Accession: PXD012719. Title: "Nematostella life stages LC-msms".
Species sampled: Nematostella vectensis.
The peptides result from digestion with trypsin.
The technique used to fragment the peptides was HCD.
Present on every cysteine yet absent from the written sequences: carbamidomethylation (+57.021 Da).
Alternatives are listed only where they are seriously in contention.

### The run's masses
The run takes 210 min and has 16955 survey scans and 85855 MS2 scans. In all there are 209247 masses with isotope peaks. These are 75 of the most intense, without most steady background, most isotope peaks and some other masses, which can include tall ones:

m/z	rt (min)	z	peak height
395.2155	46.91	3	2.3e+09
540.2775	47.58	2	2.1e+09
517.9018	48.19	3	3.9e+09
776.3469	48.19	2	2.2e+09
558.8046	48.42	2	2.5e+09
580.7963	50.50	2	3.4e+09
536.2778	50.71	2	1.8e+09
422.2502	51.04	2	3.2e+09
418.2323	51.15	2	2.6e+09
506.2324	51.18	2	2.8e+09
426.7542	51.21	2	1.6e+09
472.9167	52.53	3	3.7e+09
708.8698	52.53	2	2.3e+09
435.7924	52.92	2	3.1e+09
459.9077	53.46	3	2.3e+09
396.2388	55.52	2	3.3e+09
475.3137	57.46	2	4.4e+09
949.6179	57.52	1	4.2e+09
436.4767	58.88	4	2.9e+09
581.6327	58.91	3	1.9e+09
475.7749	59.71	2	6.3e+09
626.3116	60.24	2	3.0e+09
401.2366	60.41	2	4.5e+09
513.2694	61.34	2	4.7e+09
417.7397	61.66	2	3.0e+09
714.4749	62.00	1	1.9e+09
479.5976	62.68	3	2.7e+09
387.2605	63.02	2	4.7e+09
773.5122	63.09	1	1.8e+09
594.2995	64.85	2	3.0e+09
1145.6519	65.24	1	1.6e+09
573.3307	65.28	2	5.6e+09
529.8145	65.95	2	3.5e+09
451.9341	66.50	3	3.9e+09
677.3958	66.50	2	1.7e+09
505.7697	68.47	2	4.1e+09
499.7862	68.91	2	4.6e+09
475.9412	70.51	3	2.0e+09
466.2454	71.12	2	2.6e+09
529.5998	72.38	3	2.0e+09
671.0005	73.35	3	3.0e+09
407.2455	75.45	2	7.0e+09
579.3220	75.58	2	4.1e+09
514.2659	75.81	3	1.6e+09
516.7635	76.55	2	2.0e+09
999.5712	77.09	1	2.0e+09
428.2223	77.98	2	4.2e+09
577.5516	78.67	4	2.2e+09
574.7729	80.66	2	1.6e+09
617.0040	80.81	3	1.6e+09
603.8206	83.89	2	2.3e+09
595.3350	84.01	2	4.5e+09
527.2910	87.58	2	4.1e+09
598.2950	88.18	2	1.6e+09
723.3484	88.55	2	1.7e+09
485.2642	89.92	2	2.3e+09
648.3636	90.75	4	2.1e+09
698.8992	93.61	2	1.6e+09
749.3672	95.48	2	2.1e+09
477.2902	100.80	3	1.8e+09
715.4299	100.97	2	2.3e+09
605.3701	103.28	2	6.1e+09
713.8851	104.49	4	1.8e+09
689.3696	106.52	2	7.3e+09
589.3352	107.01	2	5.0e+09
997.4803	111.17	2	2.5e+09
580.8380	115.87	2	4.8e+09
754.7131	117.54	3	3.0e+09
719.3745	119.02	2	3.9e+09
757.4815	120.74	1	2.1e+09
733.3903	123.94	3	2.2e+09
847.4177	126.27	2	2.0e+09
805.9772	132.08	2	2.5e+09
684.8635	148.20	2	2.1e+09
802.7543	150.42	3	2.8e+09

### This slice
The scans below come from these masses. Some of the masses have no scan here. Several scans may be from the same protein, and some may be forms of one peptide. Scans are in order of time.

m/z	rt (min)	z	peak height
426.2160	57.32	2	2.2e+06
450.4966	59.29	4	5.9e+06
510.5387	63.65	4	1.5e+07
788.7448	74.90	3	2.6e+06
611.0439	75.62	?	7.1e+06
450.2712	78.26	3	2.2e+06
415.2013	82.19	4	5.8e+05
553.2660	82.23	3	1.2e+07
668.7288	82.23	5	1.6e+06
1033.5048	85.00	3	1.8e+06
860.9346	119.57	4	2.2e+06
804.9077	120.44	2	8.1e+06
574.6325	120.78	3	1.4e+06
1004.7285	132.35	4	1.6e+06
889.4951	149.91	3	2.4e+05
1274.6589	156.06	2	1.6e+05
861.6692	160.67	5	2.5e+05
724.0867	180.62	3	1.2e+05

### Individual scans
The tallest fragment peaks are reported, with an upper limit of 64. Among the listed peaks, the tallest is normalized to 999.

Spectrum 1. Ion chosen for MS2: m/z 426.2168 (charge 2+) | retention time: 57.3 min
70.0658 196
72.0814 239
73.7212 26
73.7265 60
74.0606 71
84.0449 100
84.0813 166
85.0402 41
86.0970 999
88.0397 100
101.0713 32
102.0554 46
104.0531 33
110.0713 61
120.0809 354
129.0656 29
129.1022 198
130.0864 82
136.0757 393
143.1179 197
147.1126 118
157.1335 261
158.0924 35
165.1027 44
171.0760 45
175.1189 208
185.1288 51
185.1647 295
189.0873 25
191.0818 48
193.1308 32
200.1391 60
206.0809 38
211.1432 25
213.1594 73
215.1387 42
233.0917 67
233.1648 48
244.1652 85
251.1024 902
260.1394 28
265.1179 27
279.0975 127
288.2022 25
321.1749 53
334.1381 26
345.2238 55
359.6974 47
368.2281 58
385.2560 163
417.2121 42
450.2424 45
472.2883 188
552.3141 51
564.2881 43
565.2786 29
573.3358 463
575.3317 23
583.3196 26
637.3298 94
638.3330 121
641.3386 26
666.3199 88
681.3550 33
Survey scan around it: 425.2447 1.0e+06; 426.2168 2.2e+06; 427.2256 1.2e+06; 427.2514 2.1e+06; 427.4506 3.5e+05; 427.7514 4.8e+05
Putative IDs: {"DYTSPLR": 0.99}
Marked peaks: y_1+ 175.1189, y_2+ 288.2022, y_3+ 385.2560, y_4+ 472.2883, y_5+ 573.3358, b_2+ 279.0975, y_1-NH3+ 158.0924, y_3-NH3+ 368.2281, y_6-H2O++ 359.6974, a_1+ 88.0397, a_2+ 251.1024, parent-H2O++ 417.2121, int(TS-H2O) 171.0760, int(TS) 189.0873, int(PL) 211.1432, int(YT) 265.1179, imm P 70.0658, imm T 74.0606, imm L/I 86.0970, imm Y 136.0757

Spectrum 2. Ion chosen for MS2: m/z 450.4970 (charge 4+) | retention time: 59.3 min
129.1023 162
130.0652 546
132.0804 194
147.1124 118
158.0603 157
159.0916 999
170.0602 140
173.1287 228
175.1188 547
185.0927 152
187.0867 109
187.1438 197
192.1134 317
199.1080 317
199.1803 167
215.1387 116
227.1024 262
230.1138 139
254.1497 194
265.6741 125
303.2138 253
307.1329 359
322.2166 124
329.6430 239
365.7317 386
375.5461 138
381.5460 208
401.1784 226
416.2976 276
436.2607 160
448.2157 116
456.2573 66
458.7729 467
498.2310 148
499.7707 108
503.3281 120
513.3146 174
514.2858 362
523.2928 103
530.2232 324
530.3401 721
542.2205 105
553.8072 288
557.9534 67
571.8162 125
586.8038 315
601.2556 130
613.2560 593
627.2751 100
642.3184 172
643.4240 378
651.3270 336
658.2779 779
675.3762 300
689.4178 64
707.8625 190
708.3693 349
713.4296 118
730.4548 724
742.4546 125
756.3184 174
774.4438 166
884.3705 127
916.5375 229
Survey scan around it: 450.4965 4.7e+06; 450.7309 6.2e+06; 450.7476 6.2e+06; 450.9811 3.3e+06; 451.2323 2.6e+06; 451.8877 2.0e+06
Putative IDs: {"IGTLLESSSHVGDSIKR": 0.99}
Marked peaks: y_1+ 175.1188, y_2+ 303.2138, y_3+ 416.2976, y_4+ 503.3281, y_6+ 675.3762, y_7+ 774.4438, y_8++ 456.2573, y_9++ 499.7707, y_11++ 586.8038, y_12++ 651.3270, y_13++ 707.8625, y_12-H2O++ 642.3184, b_3-H2O+ 254.1497

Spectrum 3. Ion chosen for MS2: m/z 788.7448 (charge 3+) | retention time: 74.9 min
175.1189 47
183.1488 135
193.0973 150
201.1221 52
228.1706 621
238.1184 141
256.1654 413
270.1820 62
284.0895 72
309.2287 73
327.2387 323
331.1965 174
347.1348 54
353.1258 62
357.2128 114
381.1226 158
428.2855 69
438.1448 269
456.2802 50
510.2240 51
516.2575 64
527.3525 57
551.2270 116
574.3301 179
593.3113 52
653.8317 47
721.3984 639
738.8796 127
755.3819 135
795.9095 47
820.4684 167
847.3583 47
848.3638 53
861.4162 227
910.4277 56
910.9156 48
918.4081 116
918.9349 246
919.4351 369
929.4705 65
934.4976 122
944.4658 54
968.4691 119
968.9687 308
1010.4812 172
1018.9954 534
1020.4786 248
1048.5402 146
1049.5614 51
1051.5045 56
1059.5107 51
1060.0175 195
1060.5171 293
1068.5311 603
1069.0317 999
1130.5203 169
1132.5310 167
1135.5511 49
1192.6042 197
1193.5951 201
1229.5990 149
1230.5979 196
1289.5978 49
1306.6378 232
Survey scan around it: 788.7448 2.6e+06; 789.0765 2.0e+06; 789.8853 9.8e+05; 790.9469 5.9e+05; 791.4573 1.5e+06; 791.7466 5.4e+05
Putative IDs: {"VKVTVDMNGLNGSNNVFSRPSK isolated at M+1": 0.99}
Marked peaks: y_3+ 331.1965, y_5+ 574.3301, y_6+ 721.3984, y_7+ 820.4684, y_8+ 934.4976, y_9+ 1048.5402, y_11+ 1192.6042, y_12+ 1306.6378, y_12++ 653.8317, y_14++ 738.8796, y_15++ 795.9095, y_16++ 861.4162, y_17++ 918.9349, y_18++ 968.4691, y_19++ 1018.9954, y_20++ 1068.5311, y_21+++ 755.3819, b_2+ 228.1706, b_3+ 327.2387, b_4+ 428.2855, b_5+ 527.3525, y_17-NH3++ 910.4277, y_19-NH3++ 1010.4812, y_20-H2O++ 1059.5107, y_20-NH3++ 1060.0175, b_3-H2O+ 309.2287, int(VT) 201.1221, y_17++ 13C 919.4351, y_18++ 13C 968.9687, y_20-NH3++ 13C 1060.5171, y_20++ 13C 1069.0317

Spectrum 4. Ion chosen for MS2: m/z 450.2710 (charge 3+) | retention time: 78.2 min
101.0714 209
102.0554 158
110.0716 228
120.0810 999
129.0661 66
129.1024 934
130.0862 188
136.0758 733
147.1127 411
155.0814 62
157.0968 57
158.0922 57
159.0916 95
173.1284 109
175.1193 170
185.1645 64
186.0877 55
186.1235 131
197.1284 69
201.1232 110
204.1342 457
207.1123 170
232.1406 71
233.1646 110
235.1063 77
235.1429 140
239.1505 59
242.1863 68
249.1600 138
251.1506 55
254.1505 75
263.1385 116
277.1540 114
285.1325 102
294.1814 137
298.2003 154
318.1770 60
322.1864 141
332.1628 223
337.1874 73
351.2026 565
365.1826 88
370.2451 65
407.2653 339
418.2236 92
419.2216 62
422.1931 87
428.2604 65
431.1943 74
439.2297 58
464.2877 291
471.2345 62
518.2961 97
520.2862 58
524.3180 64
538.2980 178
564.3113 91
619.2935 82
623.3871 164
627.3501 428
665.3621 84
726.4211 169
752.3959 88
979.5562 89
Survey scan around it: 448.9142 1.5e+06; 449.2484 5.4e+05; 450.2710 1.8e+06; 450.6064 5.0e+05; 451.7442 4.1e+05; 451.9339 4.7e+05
Putative IDs: {"IKQPGVVYLFGK": 0.99}
Marked peaks: y_1+ 147.1127, y_2+ 204.1342, y_3+ 351.2026, y_4+ 464.2877, y_5+ 627.3501, y_6+ 726.4211, y_9+ 979.5562, b_2+ 242.1863, b_3+ 370.2451, b_5+ 524.3180, b_6+ 623.3871, y_1-H2O+ 129.1024, y_1-NH3+ 130.0862, y_2-H2O+ 186.1235, b_5-NH3++ 254.1505, int(PG) 155.0814, int(GV) 157.0968, int(VY-CO) 235.1429, int(YL-CO) 249.1600, int(VY) 263.1385, int(YL) 277.1540, imm Q 101.0714, imm F 120.0810, imm Y 136.0758

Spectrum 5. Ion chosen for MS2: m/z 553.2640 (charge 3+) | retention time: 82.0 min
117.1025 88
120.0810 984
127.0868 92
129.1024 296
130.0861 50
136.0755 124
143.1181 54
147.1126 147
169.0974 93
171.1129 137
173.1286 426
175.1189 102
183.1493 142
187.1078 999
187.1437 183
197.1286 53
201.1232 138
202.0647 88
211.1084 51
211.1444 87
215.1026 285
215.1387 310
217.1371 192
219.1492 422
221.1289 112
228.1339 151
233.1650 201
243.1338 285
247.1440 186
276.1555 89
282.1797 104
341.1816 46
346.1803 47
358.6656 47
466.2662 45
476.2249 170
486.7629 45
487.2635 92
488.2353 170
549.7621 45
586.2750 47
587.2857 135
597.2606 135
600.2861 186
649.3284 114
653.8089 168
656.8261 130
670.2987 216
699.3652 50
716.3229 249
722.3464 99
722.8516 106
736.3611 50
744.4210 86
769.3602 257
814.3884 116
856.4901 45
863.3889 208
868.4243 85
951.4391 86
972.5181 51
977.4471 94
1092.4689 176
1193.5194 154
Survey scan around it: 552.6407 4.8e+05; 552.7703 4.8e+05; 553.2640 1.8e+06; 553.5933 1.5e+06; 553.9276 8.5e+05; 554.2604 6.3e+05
Putative IDs: {"DVMITFHDLGMNHK": 0.99}
Marked peaks: y_1+ 147.1126, y_5+ 586.2750, y_6+ 699.3652, y_7+ 814.3884, y_8+ 951.4391, y_8++ 476.2249, y_9++ 549.7621, y_10++ 600.2861, y_11++ 656.8261, y_12++ 722.3464, b_2+ 215.1026, y_1-H2O+ 129.1024, y_1-NH3+ 130.0861, a_2+ 187.1078, int(MIT) 346.1803, imm F 120.0810, y_12++ 13C 722.8516

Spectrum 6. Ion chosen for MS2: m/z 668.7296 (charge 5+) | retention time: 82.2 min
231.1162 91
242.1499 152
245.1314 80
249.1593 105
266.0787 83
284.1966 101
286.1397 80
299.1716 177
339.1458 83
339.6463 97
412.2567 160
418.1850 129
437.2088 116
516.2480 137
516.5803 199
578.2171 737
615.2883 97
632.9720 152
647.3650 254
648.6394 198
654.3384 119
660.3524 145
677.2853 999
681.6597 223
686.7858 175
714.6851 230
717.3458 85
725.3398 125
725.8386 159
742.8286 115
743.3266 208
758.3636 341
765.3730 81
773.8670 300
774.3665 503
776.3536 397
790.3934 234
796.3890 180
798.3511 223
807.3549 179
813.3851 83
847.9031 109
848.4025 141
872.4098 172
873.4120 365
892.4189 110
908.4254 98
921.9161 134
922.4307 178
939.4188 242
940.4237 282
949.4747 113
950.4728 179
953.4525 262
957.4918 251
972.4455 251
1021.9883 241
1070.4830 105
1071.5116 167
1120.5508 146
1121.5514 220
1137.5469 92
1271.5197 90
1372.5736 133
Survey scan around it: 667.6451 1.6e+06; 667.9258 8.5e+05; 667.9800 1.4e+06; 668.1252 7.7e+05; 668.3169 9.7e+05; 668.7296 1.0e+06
Putative IDs: {"DKSVSTTAYIMVVTGEHSPHKEQSEQFFR isolated at M+1": 0.90}
Marked peaks: y_6+ 813.3851, y_8+ 1070.4830, y_15++ 921.9161, y_16++ 972.4455, y_16+++ 648.6394, y_17++ 1021.9883, y_17+++ 681.6597, y_18++ 1071.5116, y_18+++ 714.6851, y_19+++ 758.3636, b_8+ 790.3934, b_9+ 953.4525

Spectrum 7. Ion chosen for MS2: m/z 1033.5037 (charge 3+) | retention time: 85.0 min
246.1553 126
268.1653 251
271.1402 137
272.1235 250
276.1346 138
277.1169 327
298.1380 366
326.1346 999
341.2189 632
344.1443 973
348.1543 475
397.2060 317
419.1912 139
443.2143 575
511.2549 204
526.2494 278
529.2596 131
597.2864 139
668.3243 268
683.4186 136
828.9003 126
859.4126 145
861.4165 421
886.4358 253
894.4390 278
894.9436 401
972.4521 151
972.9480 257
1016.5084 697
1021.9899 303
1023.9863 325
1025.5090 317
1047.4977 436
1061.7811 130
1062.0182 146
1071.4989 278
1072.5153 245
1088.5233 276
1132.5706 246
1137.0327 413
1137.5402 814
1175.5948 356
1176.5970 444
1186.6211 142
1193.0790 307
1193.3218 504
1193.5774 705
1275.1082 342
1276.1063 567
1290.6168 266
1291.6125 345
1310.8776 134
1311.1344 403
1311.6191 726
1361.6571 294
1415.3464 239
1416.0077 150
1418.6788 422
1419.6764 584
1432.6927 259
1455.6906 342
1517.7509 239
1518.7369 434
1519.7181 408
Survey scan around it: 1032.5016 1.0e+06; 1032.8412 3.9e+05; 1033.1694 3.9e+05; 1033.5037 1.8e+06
Putative IDs: {"SVSTTAYIMVVTGEHSPHKEQSEQFFR isolated at M+3": 0.90}
Marked peaks: y_10++ 668.3243, y_11+ 1432.6927, y_12+ 1519.7181, y_13++ 828.9003, y_16++ 972.4521, y_17++ 1021.9899, y_19++ 1137.0327, y_20++ 1193.5774, y_21++ 1275.1082, b_6-H2O+ 529.2596, y_16++ 13C 972.9480, y_19++ 13C 1137.5402

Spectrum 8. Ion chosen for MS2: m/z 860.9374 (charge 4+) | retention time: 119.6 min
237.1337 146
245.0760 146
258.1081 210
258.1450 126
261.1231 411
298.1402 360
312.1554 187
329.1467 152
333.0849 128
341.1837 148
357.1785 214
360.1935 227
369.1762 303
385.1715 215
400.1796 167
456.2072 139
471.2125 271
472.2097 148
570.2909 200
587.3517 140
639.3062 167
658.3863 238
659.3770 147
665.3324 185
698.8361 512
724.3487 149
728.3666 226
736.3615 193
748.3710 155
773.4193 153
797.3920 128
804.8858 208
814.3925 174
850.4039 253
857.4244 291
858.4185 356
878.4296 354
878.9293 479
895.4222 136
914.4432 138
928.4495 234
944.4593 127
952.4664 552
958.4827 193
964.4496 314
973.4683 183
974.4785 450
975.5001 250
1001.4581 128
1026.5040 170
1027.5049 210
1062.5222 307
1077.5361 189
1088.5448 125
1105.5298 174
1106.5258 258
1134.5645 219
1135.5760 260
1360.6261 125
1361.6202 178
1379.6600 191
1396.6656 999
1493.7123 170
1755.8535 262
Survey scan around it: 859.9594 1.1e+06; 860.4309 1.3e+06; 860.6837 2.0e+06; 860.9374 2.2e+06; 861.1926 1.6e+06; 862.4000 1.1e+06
Putative IDs: {"GAEAAAVSVATSVLSPEAAPYVPGIQNYHYYNK isolated at M+3": 0.90}
Marked peaks: y_5+ 724.3487, y_7+ 1001.4581, y_11+ 1396.6656, y_11++ 698.8361, y_12++ 748.3710, y_14+ 1755.8535, y_14++ 878.4296, y_18++ 1062.5222, b_3+ 258.1081, b_4+ 329.1467, b_5+ 400.1796, b_6+ 471.2125, b_7+ 570.2909, y_11-NH3+ 1379.6600, b_8-H2O+ 639.3062, int(AVS) 258.1450, int(PEA) 298.1402, int(PYV) 360.1935, int(PEAA) 369.1762, int(SPEA) 385.1715, y_14++ 13C 878.9293

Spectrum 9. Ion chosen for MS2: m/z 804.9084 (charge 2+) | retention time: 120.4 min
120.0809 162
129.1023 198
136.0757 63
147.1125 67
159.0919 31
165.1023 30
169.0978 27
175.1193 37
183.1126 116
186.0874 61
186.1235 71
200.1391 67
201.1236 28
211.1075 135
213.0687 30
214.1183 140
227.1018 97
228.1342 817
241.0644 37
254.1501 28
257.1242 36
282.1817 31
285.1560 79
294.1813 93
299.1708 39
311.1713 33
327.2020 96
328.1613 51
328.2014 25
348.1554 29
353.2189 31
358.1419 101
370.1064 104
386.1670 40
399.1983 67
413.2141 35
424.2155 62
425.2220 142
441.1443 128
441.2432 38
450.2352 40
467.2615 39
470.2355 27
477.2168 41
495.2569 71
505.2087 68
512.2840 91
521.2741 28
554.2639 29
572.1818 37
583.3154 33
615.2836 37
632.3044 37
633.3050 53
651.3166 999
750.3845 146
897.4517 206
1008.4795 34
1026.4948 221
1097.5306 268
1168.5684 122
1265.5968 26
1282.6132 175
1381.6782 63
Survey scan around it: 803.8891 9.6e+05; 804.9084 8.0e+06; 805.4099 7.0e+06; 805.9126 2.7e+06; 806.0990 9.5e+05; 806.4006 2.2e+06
Putative IDs: {"LNVNAAEFVPEMFK": 0.99}
Marked peaks: y_1+ 147.1125, y_2+ 294.1813, y_3+ 425.2220, y_4+ 554.2639, y_5+ 651.3166, y_6+ 750.3845, y_7+ 897.4517, y_8+ 1026.4948, y_9+ 1097.5306, y_10+ 1168.5684, y_11+ 1282.6132, y_12+ 1381.6782, b_2+ 228.1342, b_3+ 327.2020, b_4+ 441.2432, b_5+ 512.2840, b_6+ 583.3154, y_1-H2O+ 129.1023, y_5-H2O+ 633.3050, y_8-H2O+ 1008.4795, b_2-NH3+ 211.1075, b_4-NH3+ 424.2155, b_5-NH3+ 495.2569, a_2+ 200.1391, int(NA) 186.0874, int(NV-CO) 186.1235, int(NV) 214.1183, int(PE) 227.1018, int(NAA) 257.1242, int(VNA) 285.1560, int(NVN) 328.1613, int(AEF) 348.1554, int(PEM) 358.1419, int(NAAE) 386.1670, int(NVNA) 399.1983, int(PEMF) 505.2087, imm F 120.0809

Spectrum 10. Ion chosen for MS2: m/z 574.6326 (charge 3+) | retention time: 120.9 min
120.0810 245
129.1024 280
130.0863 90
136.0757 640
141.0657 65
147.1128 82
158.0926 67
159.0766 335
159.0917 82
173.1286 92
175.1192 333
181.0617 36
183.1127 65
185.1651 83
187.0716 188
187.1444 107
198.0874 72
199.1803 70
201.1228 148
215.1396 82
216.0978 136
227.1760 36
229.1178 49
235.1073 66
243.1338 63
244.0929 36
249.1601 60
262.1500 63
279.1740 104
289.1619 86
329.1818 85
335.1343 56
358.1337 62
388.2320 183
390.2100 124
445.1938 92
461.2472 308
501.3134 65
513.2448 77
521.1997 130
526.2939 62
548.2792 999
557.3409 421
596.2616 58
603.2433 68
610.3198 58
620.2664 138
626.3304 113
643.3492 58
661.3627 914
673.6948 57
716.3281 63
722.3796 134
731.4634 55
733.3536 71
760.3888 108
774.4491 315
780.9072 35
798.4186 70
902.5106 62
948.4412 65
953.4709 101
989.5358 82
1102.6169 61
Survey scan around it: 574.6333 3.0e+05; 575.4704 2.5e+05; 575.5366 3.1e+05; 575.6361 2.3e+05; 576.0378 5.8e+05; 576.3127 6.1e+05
Putative IDs: {"DAGNYVLSQILSAQSR": 0.99}
Marked peaks: y_1+ 175.1192, y_2+ 262.1500, y_3+ 390.2100, y_4+ 461.2472, y_5+ 548.2792, y_6+ 661.3627, y_7+ 774.4491, y_8+ 902.5106, y_9+ 989.5358, y_10+ 1102.6169, b_2+ 187.0716, b_3+ 244.0929, b_4+ 358.1337, b_5+ 521.1997, b_6+ 620.2664, b_7+ 733.3536, b_9+ 948.4412, y_1-NH3+ 158.0926, y_6-H2O+ 643.3492, b_6-NH3+ 603.2433, b_7-NH3+ 716.3281, a_2+ 159.0766, a_3+ 216.0978, int(LS-CO) 173.1286, int(LS-H2O) 183.1127, int(IL-CO) 199.1803, int(LS) 201.1228, int(IL) 227.1760, int(LSQ) 329.1818, int(GNY) 335.1343, imm Y 136.0757

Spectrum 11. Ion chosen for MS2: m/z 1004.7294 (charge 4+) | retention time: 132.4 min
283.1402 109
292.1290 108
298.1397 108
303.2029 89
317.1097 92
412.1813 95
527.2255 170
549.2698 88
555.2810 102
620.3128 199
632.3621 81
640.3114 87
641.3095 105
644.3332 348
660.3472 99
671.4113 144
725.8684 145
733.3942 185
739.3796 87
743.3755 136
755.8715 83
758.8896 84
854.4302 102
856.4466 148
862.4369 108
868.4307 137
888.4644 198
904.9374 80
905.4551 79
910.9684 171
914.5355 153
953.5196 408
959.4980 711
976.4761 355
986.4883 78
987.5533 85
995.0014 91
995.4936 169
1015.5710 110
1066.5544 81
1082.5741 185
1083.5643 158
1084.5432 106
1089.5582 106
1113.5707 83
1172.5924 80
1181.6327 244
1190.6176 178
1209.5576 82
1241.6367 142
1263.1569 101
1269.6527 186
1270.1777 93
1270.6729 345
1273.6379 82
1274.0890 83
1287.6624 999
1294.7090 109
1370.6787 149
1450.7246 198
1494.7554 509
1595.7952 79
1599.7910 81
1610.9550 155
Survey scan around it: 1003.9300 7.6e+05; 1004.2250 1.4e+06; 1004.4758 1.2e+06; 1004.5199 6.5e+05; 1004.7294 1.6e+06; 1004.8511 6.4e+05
Putative IDs: {"FVIYHLDAPGQETGAENLSNDYQYPTINELADMVGK isolated at M+3": 0.75, "FVIYHLDAPGQETGAEN[+0.9840]LSNDYQYPTINELADMVGK isolated at M+2": 0.05, "FVIYHLDAPGQETGAENLSN[+0.9840]DYQYPTINELADMVGK isolated at M+2": 0.05}
Marked peaks under the best match: y_3+ 303.2029, y_5+ 549.2698, y_6+ 620.3128, y_7+ 733.3942, y_8+ 862.4369, y_9+ 976.4761, y_10+ 1089.5582, y_11+ 1190.6176, y_12+ 1287.6624, y_12++ 644.3332, y_13+ 1450.7246, y_13++ 725.8684, b_5+ 660.3472, b_7+ 888.4644, b_8+ 959.4980, b_10+ 1113.5707, b_11+ 1241.6367, b_12+ 1370.6787, b_15+ 1599.7910, y_11-H2O+ 1172.5924, y_12-H2O+ 1269.6527, b_14-H2O++ 755.8715, b_22-NH3++ 1209.5576, int(PGQ) 283.1402, int(YQ) 292.1290, int(SND) 317.1097, int(PGQE) 412.1813, int(PTINE) 555.2810

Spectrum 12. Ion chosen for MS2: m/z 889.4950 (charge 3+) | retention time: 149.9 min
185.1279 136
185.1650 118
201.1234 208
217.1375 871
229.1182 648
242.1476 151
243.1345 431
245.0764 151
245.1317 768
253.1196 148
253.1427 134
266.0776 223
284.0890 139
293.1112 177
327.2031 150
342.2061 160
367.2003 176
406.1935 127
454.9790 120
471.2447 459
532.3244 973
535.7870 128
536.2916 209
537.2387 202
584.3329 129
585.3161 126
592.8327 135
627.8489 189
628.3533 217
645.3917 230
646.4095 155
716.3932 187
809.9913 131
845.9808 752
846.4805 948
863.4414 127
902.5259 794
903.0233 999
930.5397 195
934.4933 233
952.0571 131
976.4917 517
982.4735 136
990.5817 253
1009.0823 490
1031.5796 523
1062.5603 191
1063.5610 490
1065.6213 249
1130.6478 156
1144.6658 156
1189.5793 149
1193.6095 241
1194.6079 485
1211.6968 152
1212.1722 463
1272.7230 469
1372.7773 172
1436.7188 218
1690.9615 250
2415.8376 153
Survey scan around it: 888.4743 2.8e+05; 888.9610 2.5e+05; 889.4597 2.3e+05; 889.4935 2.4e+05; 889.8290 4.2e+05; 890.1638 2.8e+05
Putative IDs: {"IMYELNVLPLAHQITTIAGNVLSR": 0.90}
Marked peaks: y_7+ 716.3932, y_9+ 930.5397, y_10+ 1031.5796, y_11+ 1144.6658, y_12+ 1272.7230, y_16+ 1690.9615, y_16++ 845.9808, y_17++ 902.5259, y_18++ 952.0571, y_19++ 1009.0823, y_20++ 1065.6213, b_2+ 245.1317, b_4+ 537.2387, b_7+ 863.4414, a_2+ 217.1375, int(IAG) 242.1476, int(LNV) 327.2031, y_16++ 13C 846.4805, y_17++ 13C 903.0233

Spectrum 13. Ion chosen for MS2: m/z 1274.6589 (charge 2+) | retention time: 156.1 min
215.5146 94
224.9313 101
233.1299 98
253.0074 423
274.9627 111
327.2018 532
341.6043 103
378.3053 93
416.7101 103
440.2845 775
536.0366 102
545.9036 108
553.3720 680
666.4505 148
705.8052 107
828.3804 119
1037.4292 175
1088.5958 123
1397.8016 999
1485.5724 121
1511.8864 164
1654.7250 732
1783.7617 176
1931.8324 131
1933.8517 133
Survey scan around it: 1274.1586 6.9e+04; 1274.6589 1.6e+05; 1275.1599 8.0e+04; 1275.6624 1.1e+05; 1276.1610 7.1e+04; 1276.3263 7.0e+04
Putative IDs: {"[+43.0058]-ILGLILVEPCGATSSFKEWGEAK": 0.40}
Marked peaks: y_15+ 1654.7250, y_16+ 1783.7617, b_3+ 327.2018, b_4+ 440.2845, b_5+ 553.3720, b_6+ 666.4505

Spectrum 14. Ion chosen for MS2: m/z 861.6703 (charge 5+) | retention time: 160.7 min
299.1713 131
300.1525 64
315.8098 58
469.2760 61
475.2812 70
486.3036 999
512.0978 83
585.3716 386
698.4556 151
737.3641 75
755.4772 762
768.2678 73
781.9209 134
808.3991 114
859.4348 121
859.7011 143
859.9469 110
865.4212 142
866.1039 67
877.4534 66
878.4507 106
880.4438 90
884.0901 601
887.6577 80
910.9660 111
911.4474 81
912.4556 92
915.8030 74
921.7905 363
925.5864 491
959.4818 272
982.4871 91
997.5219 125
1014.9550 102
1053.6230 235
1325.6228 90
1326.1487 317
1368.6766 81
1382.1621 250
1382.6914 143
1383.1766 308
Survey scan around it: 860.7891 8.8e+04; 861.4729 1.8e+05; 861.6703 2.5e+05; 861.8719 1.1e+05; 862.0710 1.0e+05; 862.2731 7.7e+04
Putative IDs: {"KYSILKPDCGTSVLEEKPDTMAEGLLLFIQGLGLVPTLR isolated at M+2": 0.90}
Marked peaks: y_4+ 486.3036, y_5+ 585.3716, y_6+ 698.4556, y_7+ 755.4772, y_9+ 925.5864, y_10+ 1053.6230, b_14++ 781.9209, b_16++ 910.9660, b_24++ 1325.6228, b_24+++ 884.0901, b_25++ 1382.1621, b_25+++ 921.7905, b_26+++ 959.4818, y_4-NH3+ 469.2760, int(IQG) 299.1713, int(EGL) 300.1525

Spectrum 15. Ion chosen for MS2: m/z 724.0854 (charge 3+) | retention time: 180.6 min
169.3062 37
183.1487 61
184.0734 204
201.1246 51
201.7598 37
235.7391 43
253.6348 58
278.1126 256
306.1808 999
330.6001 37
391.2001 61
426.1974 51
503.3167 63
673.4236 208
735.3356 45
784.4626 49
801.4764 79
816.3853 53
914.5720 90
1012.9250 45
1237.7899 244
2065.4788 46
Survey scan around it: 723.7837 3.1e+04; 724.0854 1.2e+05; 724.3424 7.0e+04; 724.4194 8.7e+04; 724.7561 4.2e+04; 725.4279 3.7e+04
Putative IDs: {"[+43.0058]-AYLDQTVVPILLQGLATLAK": 0.40}
Marked peaks: y_5+ 503.3167, y_7+ 673.4236, y_8+ 801.4764, y_9+ 914.5720, y_12+ 1237.7899, b_2+ 278.1126, b_3+ 391.2001, b_6+ 735.3356, y_2-NH3+ 201.1246, y_8-NH3+ 784.4626, b_7-H2O+ 816.3853

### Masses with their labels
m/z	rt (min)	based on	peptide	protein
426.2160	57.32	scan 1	DYTSPLR	Polyadenylate-binding protein-interacting protein 1 (A7RXB2)
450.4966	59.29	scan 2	IGTLLESSSHVGDSIKR	Polyadenylate-binding protein-interacting protein 1 (A7RXB2)
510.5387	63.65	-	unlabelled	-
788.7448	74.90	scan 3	VKVTVDMNGLNGSNNVFSRPSK isolated at M+1	Uncharacterized protein (A7RJS9)
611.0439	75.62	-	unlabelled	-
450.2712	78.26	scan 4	IKQPGVVYLFGK	DNA polymerase (A7SAB6)
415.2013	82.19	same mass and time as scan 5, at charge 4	DVMITFHDLGMNHK	Protein NDRG3 (A7SUY2)
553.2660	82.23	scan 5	DVMITFHDLGMNHK	Protein NDRG3 (A7SUY2)
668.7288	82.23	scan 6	DKSVSTTAYIMVVTGEHSPHKEQSEQFFR isolated at M+1	Protein NDRG3 (A7SUY2)
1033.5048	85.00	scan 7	SVSTTAYIMVVTGEHSPHKEQSEQFFR isolated at M+3	Protein NDRG3 (A7SUY2)
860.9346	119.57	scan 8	GAEAAAVSVATSVLSPEAAPYVPGIQNYHYYNK isolated at M+3	Polyadenylate-binding protein-interacting protein 1 (A7RXB2)
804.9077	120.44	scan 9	LNVNAAEFVPEMFK	Polyadenylate-binding protein-interacting protein 1 (A7RXB2)
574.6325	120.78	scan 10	DAGNYVLSQILSAQSR	DNA polymerase (A7SAB6)
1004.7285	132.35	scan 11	FVIYHLDAPGQETGAENLSNDYQYPTINELADMVGK isolated at M+3 (uncertain)	Protein NDRG3 (A7SUY2)
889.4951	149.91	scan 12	IMYELNVLPLAHQITTIAGNVLSR	DNA polymerase (A7SAB6)
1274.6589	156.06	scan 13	[+43.0058]-ILGLILVEPCGATSSFKEWGEAK (only a guess)	Protein NDRG3 (A7SUY2), if the peptide is right
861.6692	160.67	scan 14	KYSILKPDCGTSVLEEKPDTMAEGLLLFIQGLGLVPTLR isolated at M+2	Protein NDRG3 (A7SUY2)
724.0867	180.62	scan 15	[+43.0058]-AYLDQTVVPILLQGLATLAK (only a guess)	Protein dpy-30 homolog (A7RP67), if the peptide is right

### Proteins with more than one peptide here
- Scans 1, 2, 8 and 9: 4 peptides of Polyadenylate-binding protein-interacting protein 1 (NEMVEDRAFT_v1g241323, A7RXB2). These scans cover residues 16-22, 54-67, 287-303 and 325-357 of its 438 residues.
- Scans 4, 10 and 12: 3 peptides of DNA polymerase (NEMVEDRAFT_v1g168297, A7SAB6). These scans cover residues 198-209, 551-574 and 873-888 of its 1242 residues.
- Scans 5, 6, 7, 11 and 14: 5 peptides of Protein NDRG3 (NEMVEDRAFT_v1g247562, A7SUY2). These scans cover residues 40-53, 72-107, 239-267 and 276-314 of its 336 residues. Scan 13 may belong here too.